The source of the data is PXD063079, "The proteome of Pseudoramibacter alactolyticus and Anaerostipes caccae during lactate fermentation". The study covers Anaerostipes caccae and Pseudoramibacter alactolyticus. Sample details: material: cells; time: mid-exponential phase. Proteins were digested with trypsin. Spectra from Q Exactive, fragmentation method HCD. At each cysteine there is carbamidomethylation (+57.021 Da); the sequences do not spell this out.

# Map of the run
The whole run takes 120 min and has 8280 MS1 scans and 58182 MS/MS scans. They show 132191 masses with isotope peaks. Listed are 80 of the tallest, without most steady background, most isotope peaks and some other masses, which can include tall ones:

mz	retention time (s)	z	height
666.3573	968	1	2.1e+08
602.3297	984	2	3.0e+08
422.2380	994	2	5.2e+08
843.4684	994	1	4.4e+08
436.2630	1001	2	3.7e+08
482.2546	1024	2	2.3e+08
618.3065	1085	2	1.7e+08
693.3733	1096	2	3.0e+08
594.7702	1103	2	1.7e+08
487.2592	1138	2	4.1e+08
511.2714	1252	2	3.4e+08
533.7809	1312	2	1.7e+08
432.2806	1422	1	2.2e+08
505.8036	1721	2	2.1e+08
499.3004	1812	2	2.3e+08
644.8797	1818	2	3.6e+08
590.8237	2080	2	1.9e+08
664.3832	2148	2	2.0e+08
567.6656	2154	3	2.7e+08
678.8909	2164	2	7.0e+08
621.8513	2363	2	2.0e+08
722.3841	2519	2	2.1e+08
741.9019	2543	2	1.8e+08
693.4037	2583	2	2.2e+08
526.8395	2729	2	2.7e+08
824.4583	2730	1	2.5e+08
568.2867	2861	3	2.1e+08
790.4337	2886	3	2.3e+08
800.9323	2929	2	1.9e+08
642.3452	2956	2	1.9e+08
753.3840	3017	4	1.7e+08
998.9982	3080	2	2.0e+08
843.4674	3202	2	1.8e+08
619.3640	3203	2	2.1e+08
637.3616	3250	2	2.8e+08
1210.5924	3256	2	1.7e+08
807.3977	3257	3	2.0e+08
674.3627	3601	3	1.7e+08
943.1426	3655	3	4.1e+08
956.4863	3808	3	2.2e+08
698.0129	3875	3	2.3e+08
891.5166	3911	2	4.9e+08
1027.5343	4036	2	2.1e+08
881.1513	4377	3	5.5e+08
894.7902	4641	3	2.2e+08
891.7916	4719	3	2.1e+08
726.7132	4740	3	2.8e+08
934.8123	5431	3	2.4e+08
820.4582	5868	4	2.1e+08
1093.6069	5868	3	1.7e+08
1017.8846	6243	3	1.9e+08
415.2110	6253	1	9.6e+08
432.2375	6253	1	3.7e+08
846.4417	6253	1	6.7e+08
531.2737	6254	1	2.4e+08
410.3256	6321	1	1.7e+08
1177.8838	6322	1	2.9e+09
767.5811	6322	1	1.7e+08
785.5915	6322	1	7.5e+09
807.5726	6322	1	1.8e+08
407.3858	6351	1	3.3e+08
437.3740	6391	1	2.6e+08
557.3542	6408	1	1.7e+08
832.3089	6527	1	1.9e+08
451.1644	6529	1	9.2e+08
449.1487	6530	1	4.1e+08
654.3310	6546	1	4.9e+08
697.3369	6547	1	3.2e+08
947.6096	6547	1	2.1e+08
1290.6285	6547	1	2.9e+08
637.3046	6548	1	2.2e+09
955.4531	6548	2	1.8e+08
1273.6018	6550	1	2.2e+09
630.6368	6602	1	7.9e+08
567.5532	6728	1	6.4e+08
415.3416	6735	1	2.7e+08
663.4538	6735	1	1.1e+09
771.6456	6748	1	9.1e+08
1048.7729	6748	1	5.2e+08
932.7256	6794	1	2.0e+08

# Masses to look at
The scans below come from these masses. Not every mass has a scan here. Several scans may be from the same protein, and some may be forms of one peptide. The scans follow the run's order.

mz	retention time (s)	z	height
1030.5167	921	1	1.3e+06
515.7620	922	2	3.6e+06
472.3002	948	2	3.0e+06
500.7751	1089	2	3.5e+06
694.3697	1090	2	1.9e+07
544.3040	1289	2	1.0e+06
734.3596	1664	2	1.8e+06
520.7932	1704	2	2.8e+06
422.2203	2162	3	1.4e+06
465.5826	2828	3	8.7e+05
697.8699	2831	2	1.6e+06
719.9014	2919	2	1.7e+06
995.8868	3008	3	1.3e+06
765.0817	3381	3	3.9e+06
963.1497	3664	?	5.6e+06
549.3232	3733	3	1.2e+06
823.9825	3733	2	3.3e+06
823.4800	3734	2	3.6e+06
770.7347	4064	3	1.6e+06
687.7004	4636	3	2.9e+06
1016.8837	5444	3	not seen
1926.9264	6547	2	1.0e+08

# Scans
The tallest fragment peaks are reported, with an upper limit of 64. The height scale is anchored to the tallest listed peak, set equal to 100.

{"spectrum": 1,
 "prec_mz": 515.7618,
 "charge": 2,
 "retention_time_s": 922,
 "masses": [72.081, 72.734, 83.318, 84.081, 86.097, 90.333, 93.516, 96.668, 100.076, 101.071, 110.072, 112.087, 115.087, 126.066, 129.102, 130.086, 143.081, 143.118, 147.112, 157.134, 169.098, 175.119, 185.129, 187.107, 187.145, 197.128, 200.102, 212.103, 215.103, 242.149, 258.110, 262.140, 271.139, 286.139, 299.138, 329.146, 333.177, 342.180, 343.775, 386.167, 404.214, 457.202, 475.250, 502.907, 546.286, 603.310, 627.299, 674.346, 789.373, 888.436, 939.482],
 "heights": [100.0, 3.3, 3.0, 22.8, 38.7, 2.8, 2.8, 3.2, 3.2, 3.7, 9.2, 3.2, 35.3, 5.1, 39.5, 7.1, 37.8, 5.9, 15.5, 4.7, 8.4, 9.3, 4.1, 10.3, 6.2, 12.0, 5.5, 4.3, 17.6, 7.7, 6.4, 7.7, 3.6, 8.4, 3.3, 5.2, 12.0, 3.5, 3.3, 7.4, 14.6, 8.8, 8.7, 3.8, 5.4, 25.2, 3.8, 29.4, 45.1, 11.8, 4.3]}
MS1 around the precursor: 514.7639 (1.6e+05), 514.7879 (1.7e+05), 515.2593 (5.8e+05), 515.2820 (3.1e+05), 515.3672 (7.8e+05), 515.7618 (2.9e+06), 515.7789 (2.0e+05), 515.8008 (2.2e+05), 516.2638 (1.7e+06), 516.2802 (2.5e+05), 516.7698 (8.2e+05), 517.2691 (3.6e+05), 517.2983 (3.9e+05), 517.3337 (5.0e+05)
Proposed peptides:
  AAVDAGAAAADK (99%)
Protein: BMC domain protein (HMP0721_1629, E6MI96)
Matched peaks: y1 147.112 | y2 262.140 | y3 333.177 | y4 404.214 | y5 475.250 | y6 546.286 | y7 603.310 | y8 674.346 | y9 789.373 | y10 888.436 | b2 143.081 | b3 242.149 | y1-H2O 129.102 | y1-NH3 130.086 | a2 115.087 | VD-CO internal 187.107 | AGA internal 200.102 | VD internal 215.103 | AAD internal 258.110 | AGAA internal 271.139 | AVD internal 286.139 | AAAD internal 329.146 | immonium V 72.081 | immonium K-NH3 84.081

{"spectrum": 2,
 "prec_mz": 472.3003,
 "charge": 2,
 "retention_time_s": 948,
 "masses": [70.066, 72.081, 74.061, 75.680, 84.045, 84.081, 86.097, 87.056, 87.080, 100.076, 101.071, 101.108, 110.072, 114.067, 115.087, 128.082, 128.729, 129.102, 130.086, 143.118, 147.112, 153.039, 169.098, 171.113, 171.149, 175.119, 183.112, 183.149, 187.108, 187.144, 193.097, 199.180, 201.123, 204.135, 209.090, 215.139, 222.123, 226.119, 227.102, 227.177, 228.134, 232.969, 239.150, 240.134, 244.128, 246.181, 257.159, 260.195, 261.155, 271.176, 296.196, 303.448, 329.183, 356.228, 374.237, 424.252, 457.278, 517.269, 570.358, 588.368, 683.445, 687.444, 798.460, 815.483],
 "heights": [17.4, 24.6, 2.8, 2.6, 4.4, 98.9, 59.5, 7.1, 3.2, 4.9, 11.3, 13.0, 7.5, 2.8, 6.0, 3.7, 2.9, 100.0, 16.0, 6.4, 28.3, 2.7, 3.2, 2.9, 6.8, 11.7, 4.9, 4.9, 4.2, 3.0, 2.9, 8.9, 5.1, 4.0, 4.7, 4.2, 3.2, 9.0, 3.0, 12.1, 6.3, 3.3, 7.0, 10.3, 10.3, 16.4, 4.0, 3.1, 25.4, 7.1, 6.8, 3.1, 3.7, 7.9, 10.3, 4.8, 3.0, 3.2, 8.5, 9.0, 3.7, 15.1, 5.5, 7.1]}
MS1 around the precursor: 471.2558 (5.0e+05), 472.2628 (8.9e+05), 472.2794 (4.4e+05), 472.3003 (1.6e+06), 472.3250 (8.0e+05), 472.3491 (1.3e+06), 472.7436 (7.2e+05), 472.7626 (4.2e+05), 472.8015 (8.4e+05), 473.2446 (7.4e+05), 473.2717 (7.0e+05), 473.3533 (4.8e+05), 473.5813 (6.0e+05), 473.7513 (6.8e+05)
Proposed peptides:
  KQVTIINK (99%)
Protein: Phosphocarrier protein HPr (HMP0721_2001, E6MJ16)
Matched peaks: y1 147.112 | y2 261.155 | y3 374.237 | y5 588.368 | y6 687.444 | y7 815.483 | b2 257.159 | b3 356.228 | b4 457.278 | b5 570.358 | b6 683.445 | y1-H2O 129.102 | y1-NH3 130.086 | y2-NH3 244.128 | y7-NH3 798.460 | b2-H2O 239.150 | b2-NH3 240.134 | a1 101.108 | QVT internal 329.183 | immonium V 72.081 | immonium T 74.061 | immonium Q-NH3 84.045 | immonium K-NH3 84.081 | immonium L/I 86.097 | immonium N 87.056 | immonium Q 101.071

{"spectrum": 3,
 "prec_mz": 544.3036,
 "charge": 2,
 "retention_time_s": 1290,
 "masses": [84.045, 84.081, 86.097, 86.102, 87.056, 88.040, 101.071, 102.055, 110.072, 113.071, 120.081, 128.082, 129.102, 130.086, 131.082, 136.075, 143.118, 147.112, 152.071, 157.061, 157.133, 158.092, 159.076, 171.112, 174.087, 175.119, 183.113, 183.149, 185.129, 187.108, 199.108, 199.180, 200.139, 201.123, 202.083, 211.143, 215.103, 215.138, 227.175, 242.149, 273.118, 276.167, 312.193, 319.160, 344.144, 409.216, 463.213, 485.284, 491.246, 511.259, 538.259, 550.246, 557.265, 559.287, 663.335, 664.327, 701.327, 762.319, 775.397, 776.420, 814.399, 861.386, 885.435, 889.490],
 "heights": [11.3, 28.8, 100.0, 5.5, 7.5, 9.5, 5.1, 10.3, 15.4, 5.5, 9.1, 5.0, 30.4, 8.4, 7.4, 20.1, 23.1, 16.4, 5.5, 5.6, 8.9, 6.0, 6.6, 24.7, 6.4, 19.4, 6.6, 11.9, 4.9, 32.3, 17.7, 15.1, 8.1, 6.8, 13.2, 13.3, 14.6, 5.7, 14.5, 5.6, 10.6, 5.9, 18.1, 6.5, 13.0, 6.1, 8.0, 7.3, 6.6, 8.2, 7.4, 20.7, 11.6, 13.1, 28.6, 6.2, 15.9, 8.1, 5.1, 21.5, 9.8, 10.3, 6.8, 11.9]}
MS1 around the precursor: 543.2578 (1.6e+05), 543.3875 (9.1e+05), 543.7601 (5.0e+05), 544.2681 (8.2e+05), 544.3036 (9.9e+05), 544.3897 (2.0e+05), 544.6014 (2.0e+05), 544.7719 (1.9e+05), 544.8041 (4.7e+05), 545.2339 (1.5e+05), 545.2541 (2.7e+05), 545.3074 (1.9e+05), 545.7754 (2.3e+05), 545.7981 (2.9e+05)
Proposed peptides:
  TPLIISGSGDK (99%)
Protein: Protein translocase subunit SecA (secA, E6MGH3)
Matched peaks: y1 147.112 | y3 319.160 | y5 463.213 | y6 550.246 | y7 663.335 | y8 776.420 | y9 889.490 | b2 199.108 | b3 312.193 | y1-H2O 129.102 | y1-NH3 130.086 | a2 171.112 | GSG internal 202.083 | immonium K-NH3 84.081 | immonium L/I 86.097 | immonium D 88.040

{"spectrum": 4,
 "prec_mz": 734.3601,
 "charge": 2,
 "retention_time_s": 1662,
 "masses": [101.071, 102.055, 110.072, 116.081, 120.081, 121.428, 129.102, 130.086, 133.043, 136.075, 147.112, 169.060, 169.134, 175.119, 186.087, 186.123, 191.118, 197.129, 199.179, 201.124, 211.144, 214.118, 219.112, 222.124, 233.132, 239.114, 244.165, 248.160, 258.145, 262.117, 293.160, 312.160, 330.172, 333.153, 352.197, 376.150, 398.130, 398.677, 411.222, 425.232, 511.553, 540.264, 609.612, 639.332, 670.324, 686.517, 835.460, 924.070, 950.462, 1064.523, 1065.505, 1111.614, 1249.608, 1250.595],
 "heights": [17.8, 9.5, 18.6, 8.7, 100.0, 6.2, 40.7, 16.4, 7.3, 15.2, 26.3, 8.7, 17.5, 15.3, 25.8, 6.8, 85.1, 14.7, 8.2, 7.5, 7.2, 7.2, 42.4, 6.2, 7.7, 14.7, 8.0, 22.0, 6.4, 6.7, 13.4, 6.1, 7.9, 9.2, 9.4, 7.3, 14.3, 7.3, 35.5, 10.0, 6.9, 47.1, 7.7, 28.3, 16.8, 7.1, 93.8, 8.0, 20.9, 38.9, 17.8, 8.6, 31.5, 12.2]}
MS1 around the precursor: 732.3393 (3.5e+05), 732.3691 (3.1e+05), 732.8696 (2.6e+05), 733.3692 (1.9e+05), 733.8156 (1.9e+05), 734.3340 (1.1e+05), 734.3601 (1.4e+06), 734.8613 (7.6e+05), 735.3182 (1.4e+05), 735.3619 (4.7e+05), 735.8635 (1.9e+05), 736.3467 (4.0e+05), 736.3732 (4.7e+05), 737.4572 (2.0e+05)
Proposed peptides:
  AFGQNDPVVEYTK (99%)
Protein: Protein translocase subunit SecA (secA, E6MGH3)
Matched peaks: y1 147.112 | y2 248.160 | y3 411.222 | y4 540.264 | y5 639.332 | y7 835.460 | y9 1064.523 | y11 1249.608 | b2 219.112 | y1-H2O 129.102 | y1-NH3 130.086 | a2 191.118 | PV-CO internal 169.134 | GQ internal 186.087 | PV internal 197.129 | FGQ internal 333.153 | immonium Q 101.071 | immonium E 102.055 | immonium F 120.081 | immonium Y 136.075

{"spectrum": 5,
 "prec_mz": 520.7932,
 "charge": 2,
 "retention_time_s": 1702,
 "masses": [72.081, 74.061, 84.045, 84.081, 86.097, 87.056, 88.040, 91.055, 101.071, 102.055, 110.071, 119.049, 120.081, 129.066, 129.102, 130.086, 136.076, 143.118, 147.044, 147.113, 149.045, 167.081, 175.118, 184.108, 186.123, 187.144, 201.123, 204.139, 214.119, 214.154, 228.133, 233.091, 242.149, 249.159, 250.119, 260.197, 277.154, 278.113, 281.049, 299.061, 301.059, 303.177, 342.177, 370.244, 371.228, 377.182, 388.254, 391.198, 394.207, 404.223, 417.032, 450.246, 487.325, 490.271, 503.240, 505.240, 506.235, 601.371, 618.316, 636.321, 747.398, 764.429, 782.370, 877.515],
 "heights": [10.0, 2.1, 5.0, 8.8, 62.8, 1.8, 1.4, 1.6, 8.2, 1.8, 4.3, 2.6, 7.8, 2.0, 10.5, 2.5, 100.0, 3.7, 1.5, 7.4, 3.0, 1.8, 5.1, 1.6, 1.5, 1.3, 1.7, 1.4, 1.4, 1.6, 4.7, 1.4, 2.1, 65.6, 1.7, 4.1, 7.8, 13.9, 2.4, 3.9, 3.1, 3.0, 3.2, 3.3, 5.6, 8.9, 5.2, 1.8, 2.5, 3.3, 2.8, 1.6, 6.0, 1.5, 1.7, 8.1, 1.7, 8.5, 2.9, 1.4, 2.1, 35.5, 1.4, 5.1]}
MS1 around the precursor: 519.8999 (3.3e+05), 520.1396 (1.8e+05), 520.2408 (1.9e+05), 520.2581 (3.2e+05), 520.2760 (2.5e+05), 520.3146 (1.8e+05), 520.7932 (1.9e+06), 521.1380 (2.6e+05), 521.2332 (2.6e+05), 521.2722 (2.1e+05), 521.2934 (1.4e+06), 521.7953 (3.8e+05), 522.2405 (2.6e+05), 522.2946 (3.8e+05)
Proposed peptides:
  YIYNVQIK (99%)
Protein: Protein translocase subunit SecA (secA, E6MGH3)
Matched peaks: y1 147.113 | y2 260.197 | y3 388.254 | y4 487.325 | y5 601.371 | y6 764.429 | y7 877.515 | b2 277.154 | y1-H2O 129.102 | y1-NH3 130.086 | y3-H2O 370.244 | y3-NH3 371.228 | y6-NH3 747.398 | a2 249.159 | NV-CO internal 186.123 | NV internal 214.119 | QI-CO internal 214.154 | VQ internal 228.133 | QI internal 242.149 | YN-CO internal 250.119 | YN internal 278.113 | NVQ internal 342.177 | YNV internal 377.182 | IYN internal 391.198 | YNVQ internal 505.240 | immonium V 72.081 | immonium Q-NH3 84.045 | immonium K-NH3 84.081 | immonium L/I 86.097 | immonium N 87.056 | immonium Q 101.071 | immonium Y 136.076

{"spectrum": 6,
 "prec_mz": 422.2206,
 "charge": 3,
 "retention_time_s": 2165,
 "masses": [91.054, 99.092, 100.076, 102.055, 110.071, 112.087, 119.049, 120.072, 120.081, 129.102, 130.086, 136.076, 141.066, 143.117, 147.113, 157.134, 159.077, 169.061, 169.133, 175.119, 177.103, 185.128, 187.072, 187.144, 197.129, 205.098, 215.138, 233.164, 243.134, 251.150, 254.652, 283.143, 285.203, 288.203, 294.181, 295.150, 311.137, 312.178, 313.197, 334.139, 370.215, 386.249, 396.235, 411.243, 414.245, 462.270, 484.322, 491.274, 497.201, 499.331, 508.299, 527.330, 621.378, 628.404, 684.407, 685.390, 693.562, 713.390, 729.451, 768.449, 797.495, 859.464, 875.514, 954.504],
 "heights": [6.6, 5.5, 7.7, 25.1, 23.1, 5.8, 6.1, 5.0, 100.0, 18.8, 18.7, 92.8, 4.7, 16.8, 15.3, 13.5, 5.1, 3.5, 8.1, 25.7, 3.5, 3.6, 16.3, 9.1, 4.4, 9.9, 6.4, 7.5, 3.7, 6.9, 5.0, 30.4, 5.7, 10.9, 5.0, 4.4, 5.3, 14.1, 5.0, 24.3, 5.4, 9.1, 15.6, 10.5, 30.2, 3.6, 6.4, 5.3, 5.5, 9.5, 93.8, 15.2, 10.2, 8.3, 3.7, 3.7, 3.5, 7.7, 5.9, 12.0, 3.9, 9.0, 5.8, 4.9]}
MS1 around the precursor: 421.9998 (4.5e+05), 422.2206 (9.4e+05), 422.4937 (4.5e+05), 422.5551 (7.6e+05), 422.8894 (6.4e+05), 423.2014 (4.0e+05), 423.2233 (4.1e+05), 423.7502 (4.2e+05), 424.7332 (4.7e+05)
Proposed peptides:
  YFGEFLPVHR (99%)
Protein: Protein translocase subunit SecA (secA, E6MGH3)
Matched peaks: y1 175.119 | y2 312.178 | y3 411.243 | y4 508.299 | y4 2+ 254.652 | y5 621.378 | y6 768.449 | y8 954.504 | b2 311.137 | b4 497.201 | y2-NH3 295.150 | y4-NH3 491.274 | a2 283.143 | GE-CO internal 159.077 | GE-H2O internal 169.061 | PV-CO internal 169.133 | FG-CO internal 177.103 | GE internal 187.072 | PV internal 197.129 | FG internal 205.098 | FGE internal 334.139 | immonium E 102.055 | immonium H 110.071 | immonium R-NH3 112.087 | immonium F 120.081 | immonium Y 136.076

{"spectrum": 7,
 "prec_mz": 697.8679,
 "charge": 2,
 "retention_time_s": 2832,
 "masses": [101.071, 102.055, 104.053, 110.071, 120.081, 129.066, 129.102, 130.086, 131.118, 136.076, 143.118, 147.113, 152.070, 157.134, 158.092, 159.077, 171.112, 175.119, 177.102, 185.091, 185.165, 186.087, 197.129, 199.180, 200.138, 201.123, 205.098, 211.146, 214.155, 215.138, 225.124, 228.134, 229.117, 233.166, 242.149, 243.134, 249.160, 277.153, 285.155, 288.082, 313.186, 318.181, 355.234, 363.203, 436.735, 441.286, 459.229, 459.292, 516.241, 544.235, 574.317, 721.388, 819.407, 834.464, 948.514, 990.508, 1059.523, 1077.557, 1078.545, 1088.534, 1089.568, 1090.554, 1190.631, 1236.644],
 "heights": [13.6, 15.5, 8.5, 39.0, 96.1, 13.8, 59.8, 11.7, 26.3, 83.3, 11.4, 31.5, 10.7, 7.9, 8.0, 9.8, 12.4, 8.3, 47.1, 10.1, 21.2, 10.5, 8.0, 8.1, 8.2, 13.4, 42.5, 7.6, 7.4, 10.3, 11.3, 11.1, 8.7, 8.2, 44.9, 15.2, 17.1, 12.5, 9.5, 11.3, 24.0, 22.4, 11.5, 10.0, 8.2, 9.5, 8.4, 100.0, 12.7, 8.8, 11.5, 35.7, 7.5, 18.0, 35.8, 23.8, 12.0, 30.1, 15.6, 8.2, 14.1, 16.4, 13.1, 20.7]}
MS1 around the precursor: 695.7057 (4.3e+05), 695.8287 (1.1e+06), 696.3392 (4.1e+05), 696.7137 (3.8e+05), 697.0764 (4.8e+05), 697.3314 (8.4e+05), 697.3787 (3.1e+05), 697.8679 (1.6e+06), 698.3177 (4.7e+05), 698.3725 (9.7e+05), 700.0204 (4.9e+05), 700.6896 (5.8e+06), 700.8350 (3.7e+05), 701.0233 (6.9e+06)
Proposed peptides:
  GFLENLFDPSKK (99%)
Protein: Protein translocase subunit SecA (secA, E6MGH3)
Matched peaks: y1 147.113 | y4 459.292 | y5 574.317 | y6 721.388 | y7 834.464 | y8 948.514 | y9 1077.557 | y10 1190.631 | b2 205.098 | b3 318.181 | y1-H2O 129.102 | y1-NH3 130.086 | y4-H2O 441.286 | b5-NH3 544.235 | a2 177.102 | PSK internal 313.186 | immonium E 102.055 | immonium F 120.081

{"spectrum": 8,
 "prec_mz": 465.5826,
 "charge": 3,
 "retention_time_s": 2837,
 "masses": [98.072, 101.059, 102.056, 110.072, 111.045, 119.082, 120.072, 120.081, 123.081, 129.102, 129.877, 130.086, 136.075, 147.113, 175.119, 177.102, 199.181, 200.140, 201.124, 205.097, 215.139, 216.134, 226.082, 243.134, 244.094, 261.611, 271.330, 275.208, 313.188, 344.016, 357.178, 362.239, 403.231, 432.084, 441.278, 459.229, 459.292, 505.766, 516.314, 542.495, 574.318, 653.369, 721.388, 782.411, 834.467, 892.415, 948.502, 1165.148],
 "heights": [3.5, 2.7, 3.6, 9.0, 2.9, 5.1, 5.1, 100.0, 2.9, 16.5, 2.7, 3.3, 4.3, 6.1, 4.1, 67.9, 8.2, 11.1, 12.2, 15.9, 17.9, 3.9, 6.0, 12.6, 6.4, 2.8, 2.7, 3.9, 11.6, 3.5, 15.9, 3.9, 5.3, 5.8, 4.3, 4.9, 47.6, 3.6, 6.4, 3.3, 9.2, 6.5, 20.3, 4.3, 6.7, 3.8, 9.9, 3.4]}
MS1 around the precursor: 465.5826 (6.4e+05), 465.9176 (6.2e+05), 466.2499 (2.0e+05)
The same neutral mass as scan 7, in a different charge state and at about the same time. The peaks in common include that scan's b2, y1, y4, y5, y6, y7 and y8.
Proposed peptides:
  GFLENLFDPSKK (99%)
Protein: Protein translocase subunit SecA (secA, E6MGH3)
Matched peaks: y1 147.113 | y2 275.208 | y3 362.239 | y4 459.292 | y5 574.318 | y6 721.388 | y7 834.467 | y8 948.502 | b2 205.097 | y1-H2O 129.102 | y1-NH3 130.086 | y4-H2O 441.278 | a2 177.102 | LE-CO internal 215.139 | SK internal 216.134 | EN-H2O internal 226.082 | LE internal 243.134 | EN internal 244.094 | PSK internal 313.188 | LEN internal 357.178 | immonium E 102.056 | immonium F 120.081

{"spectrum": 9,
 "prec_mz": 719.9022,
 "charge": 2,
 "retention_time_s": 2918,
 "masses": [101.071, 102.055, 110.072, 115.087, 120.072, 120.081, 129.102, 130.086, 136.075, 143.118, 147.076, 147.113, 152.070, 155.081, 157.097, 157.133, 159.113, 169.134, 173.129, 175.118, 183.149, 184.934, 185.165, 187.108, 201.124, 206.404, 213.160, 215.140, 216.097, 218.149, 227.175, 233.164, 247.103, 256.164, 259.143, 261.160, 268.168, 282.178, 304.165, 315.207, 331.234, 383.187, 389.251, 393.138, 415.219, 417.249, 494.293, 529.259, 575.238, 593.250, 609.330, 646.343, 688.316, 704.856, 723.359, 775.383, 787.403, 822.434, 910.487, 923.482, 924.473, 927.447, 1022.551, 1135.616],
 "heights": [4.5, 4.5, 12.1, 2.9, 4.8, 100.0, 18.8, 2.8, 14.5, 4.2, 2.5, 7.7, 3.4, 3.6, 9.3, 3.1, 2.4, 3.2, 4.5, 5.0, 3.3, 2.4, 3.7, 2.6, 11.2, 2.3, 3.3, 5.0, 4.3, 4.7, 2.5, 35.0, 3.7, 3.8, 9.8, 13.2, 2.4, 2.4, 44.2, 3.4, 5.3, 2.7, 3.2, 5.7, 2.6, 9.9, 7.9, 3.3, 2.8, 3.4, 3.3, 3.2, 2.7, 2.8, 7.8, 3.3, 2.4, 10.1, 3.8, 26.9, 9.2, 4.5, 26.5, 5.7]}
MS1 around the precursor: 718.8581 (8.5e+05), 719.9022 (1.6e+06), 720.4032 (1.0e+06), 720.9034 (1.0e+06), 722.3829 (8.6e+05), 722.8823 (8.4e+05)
Proposed peptides:
  GVFIVTVNDYLAK (99%)
Protein: Protein translocase subunit SecA (secA, E6MGH3)
Matched peaks: y1 147.113 | y2 218.149 | y3 331.234 | y4 494.293 | y6 723.359 | y7 822.434 | y8 923.482 | y9 1022.551 | b2 157.097 | b3 304.165 | b4 417.249 | y1-NH3 130.086 | y2-NH3 201.124 | a2 129.102 | a4 389.251 | IV-CO internal 185.165 | IV internal 213.160 | FI-CO internal 233.164 | FI internal 261.160 | NDY internal 393.138 | immonium F 120.081 | immonium Y 136.075

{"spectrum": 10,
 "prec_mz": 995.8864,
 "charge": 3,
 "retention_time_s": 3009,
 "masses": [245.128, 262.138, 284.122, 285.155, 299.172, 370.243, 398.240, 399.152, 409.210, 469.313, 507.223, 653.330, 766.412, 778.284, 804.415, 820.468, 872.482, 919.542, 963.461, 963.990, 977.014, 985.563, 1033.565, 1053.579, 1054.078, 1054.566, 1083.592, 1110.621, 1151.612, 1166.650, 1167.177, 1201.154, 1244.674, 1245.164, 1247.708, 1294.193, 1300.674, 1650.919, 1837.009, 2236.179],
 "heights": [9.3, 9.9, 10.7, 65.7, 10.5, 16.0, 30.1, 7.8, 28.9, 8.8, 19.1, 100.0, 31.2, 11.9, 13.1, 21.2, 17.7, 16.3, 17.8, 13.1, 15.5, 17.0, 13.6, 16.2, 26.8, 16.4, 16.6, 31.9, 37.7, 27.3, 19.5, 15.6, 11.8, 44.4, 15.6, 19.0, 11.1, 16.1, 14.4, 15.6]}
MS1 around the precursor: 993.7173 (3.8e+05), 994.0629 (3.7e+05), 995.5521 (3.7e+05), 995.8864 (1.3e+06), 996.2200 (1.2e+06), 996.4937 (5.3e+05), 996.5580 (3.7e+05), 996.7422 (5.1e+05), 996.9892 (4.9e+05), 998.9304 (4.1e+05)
Proposed peptides:
  VGQIVSVHVIPRPHTEVEQILPFFDK with an M+1 precursor (99%)
Protein: BMC domain protein (HMP0721_1629, E6MI96)
Matched peaks: y2 262.138 | y3 409.210 | y5 653.330 | y6 766.412 | y16 2+ 977.014 | y17 2+ 1033.565 | y19 2+ 1151.612 | y20 2+ 1201.154 | y21 2+ 1244.674 | y22 2+ 1294.193 | b3 285.155 | b4 398.240 | b8 820.468 | b9 919.542 | b19 2+ 1053.579 | b21 2+ 1166.650 | a4 370.243 | PF internal 245.128 | GQI internal 299.172 | PFFD internal 507.223 | b19 2+ M+1 1054.078

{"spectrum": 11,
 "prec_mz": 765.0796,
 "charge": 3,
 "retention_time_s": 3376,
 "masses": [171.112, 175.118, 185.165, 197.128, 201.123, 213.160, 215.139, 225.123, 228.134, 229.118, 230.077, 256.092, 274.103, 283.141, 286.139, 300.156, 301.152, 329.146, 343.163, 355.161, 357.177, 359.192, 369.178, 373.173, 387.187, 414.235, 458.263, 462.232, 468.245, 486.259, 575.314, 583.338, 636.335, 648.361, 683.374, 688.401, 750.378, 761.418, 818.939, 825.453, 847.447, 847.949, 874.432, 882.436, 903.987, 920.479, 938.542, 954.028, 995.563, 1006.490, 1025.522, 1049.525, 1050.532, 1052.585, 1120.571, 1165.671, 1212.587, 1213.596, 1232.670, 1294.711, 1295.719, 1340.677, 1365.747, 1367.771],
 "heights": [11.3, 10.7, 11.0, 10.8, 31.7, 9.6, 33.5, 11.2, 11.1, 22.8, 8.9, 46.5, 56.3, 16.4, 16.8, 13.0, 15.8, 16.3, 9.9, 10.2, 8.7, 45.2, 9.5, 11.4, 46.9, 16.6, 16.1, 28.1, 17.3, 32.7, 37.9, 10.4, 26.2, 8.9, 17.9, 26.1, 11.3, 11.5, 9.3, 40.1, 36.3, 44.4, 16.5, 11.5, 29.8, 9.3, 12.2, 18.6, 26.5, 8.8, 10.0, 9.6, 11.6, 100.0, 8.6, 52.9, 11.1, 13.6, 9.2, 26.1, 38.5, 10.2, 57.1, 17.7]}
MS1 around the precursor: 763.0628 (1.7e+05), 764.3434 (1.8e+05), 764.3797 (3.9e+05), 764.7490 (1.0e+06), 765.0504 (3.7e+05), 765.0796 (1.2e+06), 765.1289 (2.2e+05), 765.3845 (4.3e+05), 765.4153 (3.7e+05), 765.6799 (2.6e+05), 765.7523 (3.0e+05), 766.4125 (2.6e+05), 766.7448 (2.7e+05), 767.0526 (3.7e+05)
Proposed peptides:
  GTDIVLGDGVAELGGLHILGTER with an M+1 precursor (99%)
Protein: Protein translocase subunit SecA (secA, E6MGH3)
Matched peaks: y1 175.118 | y4 462.232 | y5 575.314 | y6 688.401 | y7 825.453 | y8 938.542 | y9 995.563 | y10 1052.585 | y11 1165.671 | y11 2+ 583.338 | y12 1294.711 | y13 1365.747 | y13 2+ 683.374 | y15 2+ 761.418 | y16 2+ 818.939 | y17 2+ 847.447 | y18 2+ 903.987 | b3 274.103 | b4 387.187 | b5 486.259 | b3-H2O 256.092 | b4-H2O 369.178 | b5-H2O 468.245 | a4 359.192 | a5 458.263 | LG internal 171.112 | IV-CO internal 185.165 | DI-CO internal 201.123 | IV internal 213.160 | GVA internal 228.134 | DI internal 229.118 | GDG internal 230.077 | LGD internal 286.139 | VAE internal 300.156 | GDGV internal 329.146 | LGDG internal 343.163 | GVAE internal 357.177 | y17 2+ M+1 847.949 | y12 M+1 1295.719

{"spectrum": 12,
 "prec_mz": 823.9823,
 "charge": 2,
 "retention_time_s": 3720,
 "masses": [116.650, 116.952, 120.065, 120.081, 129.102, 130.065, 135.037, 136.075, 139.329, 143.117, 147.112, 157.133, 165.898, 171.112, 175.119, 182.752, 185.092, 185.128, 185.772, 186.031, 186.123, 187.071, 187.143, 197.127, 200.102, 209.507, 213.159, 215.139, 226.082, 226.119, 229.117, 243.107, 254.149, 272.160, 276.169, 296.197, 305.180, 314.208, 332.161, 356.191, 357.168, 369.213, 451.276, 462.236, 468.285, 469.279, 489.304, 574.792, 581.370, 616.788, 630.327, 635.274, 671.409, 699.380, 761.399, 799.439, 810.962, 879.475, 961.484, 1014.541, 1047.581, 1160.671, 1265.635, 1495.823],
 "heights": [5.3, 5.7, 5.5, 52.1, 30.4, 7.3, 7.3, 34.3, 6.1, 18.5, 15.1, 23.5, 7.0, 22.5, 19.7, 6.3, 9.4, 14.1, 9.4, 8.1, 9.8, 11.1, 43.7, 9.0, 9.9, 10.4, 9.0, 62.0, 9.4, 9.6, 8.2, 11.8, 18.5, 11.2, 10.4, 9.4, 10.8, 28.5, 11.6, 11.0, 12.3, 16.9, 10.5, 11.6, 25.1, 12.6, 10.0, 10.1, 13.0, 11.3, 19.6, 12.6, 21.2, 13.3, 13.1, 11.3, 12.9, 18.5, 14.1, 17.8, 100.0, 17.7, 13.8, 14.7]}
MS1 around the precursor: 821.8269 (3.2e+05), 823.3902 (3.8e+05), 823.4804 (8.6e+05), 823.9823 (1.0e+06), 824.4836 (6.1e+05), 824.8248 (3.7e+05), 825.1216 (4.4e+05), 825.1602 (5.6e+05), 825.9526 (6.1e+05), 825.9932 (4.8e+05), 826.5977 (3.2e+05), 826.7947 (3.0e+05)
Proposed peptides:
  TLVATLPAYLNALTGK with an M+1 precursor (90%)
Protein: Protein translocase subunit SecA (secA, E6MGH3)
Matched peaks: y1 147.112 | y3 305.180 | y5 489.304 | y10 1047.581 | y11 1160.671 | b2 215.139 | b3 314.208 | y1-H2O 129.102 | y2-H2O 186.123 | b2-H2O 197.127 | b3-H2O 296.197 | b5-H2O 468.285 | b6-H2O 581.370 | a2 187.143 | VAT-H2O internal 254.149 | VAT internal 272.160 | PAY internal 332.161 | AYLN internal 462.236 | PAYLNA internal 630.327 | immonium Y 136.075

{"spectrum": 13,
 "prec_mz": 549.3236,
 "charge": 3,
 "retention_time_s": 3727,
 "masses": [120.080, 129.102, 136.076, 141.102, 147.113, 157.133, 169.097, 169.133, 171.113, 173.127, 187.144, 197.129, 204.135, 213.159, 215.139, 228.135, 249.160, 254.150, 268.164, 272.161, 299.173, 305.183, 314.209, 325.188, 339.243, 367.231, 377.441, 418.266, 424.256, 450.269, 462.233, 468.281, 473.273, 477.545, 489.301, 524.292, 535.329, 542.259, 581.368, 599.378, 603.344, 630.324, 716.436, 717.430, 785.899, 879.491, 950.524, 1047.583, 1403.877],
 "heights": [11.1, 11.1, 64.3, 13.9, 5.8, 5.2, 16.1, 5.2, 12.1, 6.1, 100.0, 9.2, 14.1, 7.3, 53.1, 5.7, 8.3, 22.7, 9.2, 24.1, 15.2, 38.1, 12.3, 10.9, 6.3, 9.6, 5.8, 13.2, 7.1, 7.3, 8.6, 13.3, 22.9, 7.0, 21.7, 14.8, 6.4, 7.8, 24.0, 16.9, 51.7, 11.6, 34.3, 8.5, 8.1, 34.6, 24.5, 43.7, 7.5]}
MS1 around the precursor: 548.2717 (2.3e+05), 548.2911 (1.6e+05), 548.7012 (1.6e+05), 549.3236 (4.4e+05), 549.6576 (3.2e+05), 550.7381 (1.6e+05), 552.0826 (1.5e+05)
Proposed peptides:
  TLVATLPAYLNALTGK (99%)
Protein: Protein translocase subunit SecA (secA, E6MGH3)
Matched peaks: y1 147.113 | y2 204.135 | y3 305.183 | y4 418.266 | y5 489.301 | y6 603.344 | y7 716.436 | y8 879.491 | y9 950.524 | y10 1047.583 | y10 2+ 524.292 | b2 215.139 | b3 314.209 | b6 599.378 | y1-H2O 129.102 | b2-H2O 197.129 | b4-H2O 367.231 | b5-H2O 468.281 | b6-H2O 581.368 | a2 187.144 | PA-CO internal 141.102 | PA internal 169.097 | VA internal 171.113 | LV internal 213.159 | LN internal 228.135 | VAT-H2O internal 254.150 | VAT internal 272.161 | LNA internal 299.173 | AYLN internal 462.233 | PAYLNA internal 630.324 | immonium Y 136.076

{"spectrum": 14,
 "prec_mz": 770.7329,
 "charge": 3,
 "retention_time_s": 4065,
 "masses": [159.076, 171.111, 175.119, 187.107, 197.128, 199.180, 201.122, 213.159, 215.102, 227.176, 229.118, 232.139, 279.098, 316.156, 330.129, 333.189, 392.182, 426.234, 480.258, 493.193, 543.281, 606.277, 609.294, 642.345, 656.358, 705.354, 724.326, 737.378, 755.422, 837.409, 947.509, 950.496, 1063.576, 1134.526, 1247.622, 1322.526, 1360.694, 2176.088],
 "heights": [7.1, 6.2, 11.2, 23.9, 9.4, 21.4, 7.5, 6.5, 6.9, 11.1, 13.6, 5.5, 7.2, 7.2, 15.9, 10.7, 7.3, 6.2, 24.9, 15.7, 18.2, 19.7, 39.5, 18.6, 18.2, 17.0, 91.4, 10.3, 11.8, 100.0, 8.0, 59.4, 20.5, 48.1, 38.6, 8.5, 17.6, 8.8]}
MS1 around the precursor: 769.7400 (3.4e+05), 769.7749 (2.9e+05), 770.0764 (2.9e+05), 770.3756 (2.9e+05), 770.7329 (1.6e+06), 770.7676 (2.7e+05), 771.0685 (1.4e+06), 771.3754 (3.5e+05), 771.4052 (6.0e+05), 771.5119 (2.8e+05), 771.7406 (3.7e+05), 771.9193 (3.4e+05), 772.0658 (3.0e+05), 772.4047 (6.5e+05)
Proposed peptides:
  DVDYIVKDGEIIIIDEFTGR (99%)
Protein: Protein translocase subunit SecA (secA, E6MGH3)
Matched peaks: y1 175.119 | y2 232.139 | y3 333.189 | y4 480.258 | y5 609.294 | y6 724.326 | y7 837.409 | y8 950.496 | y9 1063.576 | b2 215.102 | b3 330.129 | b4 493.193 | b5 606.277 | b6 705.354 | b10 1134.526 | b11 1247.622 | b12 1360.694 | y3-NH3 316.156 | a2 187.107 | TG internal 159.076 | II-CO internal 199.180 | ID-CO internal 201.122 | IV internal 213.159 | II internal 227.176 | ID internal 229.118 | DY internal 279.098 | DYI internal 392.182

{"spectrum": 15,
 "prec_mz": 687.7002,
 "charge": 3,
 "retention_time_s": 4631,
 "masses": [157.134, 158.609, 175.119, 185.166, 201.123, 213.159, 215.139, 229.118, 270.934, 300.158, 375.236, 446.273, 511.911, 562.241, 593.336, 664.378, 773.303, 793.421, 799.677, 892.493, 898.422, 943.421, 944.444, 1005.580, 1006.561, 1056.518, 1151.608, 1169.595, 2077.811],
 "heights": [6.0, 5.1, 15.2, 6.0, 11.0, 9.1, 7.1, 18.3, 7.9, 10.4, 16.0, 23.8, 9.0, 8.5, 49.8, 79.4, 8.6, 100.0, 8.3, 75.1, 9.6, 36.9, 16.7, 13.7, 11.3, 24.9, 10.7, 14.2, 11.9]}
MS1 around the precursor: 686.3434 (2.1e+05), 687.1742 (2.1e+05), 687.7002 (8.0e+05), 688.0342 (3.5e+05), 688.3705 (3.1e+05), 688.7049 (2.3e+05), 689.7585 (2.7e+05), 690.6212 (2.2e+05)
Proposed peptides:
  LAQGETLDDLLVEAFATVR (99%)
Protein: Protein translocase subunit SecA (secA, E6MGH3)
Matched peaks: y1 175.119 | y3 375.236 | y4 446.273 | y5 593.336 | y6 664.378 | y7 793.421 | y8 892.493 | y9 1005.580 | b9 943.421 | b10 1056.518 | b11 1169.595 | b11-H2O 1151.608 | a2 157.134 | LV-CO internal 185.166 | TV internal 201.123 | LV internal 213.159 | TL internal 215.139 | LD internal 229.118 | VEA internal 300.158

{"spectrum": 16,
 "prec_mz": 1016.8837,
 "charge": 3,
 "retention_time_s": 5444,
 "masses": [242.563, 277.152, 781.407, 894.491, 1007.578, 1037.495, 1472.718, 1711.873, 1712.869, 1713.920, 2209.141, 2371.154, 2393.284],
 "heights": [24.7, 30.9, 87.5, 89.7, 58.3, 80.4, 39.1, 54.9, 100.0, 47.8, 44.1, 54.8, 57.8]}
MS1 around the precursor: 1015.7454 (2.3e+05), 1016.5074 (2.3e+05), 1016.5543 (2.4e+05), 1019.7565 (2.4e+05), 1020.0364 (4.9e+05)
Proposed peptides:
  DLCQIAEELLALINDKGLAAILDSGYVK with an M+3 precursor (60%)
Protein: Isopentenyl-diphosphate delta-isomerase (ANACAC_02175, B0MFS5, Anaerostipes caccae), if the peptide is right
Matched peaks: y5 2+ 277.152 | y7 781.407 | y8 894.491 | b15 1711.873 | b15 M+1 1712.869

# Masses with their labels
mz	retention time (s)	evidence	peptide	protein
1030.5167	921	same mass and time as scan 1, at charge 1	AAVDAGAAAADK	BMC domain protein (E6MI96)
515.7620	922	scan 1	AAVDAGAAAADK	BMC domain protein (E6MI96)
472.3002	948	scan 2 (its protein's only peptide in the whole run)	KQVTIINK	Phosphocarrier protein HPr (E6MJ16) (rests on one peptide)
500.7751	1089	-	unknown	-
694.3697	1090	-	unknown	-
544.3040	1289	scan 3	TPLIISGSGDK	secA
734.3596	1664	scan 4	AFGQNDPVVEYTK	secA
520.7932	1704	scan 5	YIYNVQIK	secA
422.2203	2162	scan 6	YFGEFLPVHR	secA
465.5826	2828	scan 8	GFLENLFDPSKK	secA
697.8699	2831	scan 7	GFLENLFDPSKK	secA
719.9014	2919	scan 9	GVFIVTVNDYLAK	secA
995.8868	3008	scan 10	VGQIVSVHVIPRPHTEVEQILPFFDK with an M+1 precursor	BMC domain protein (E6MI96)
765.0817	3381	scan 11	GTDIVLGDGVAELGGLHILGTER with an M+1 precursor	secA
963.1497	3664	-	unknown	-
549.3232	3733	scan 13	TLVATLPAYLNALTGK	secA
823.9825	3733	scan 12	TLVATLPAYLNALTGK with an M+1 precursor	secA
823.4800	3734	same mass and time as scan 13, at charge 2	TLVATLPAYLNALTGK	secA
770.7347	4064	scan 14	DVDYIVKDGEIIIIDEFTGR	secA
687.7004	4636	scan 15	LAQGETLDDLLVEAFATVR	secA
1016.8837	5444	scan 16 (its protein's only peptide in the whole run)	DLCQIAEELLALINDKGLAAILDSGYVK with an M+3 precursor (uncertain)	Isopentenyl-diphosphate delta-isomerase (B0MFS5), if the peptide is right (rests on one peptide)
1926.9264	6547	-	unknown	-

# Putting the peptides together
- Scans 1 and 10: 2 peptides of BMC domain protein (HMP0721_1629, E6MI96). These scans cover residues 57-94 of its 109 residues.
- Scans 3, 4, 5, 6, 7, 8, 9, 11, 12, 13, 14 and 15: 10 peptides of Protein translocase subunit SecA (secA, E6MGH3). These scans cover residues 2-13, 51-69, 106-134, 218-228, 301-320, 488-510, 658-667, 737-749 and 769-776 of its 833 residues.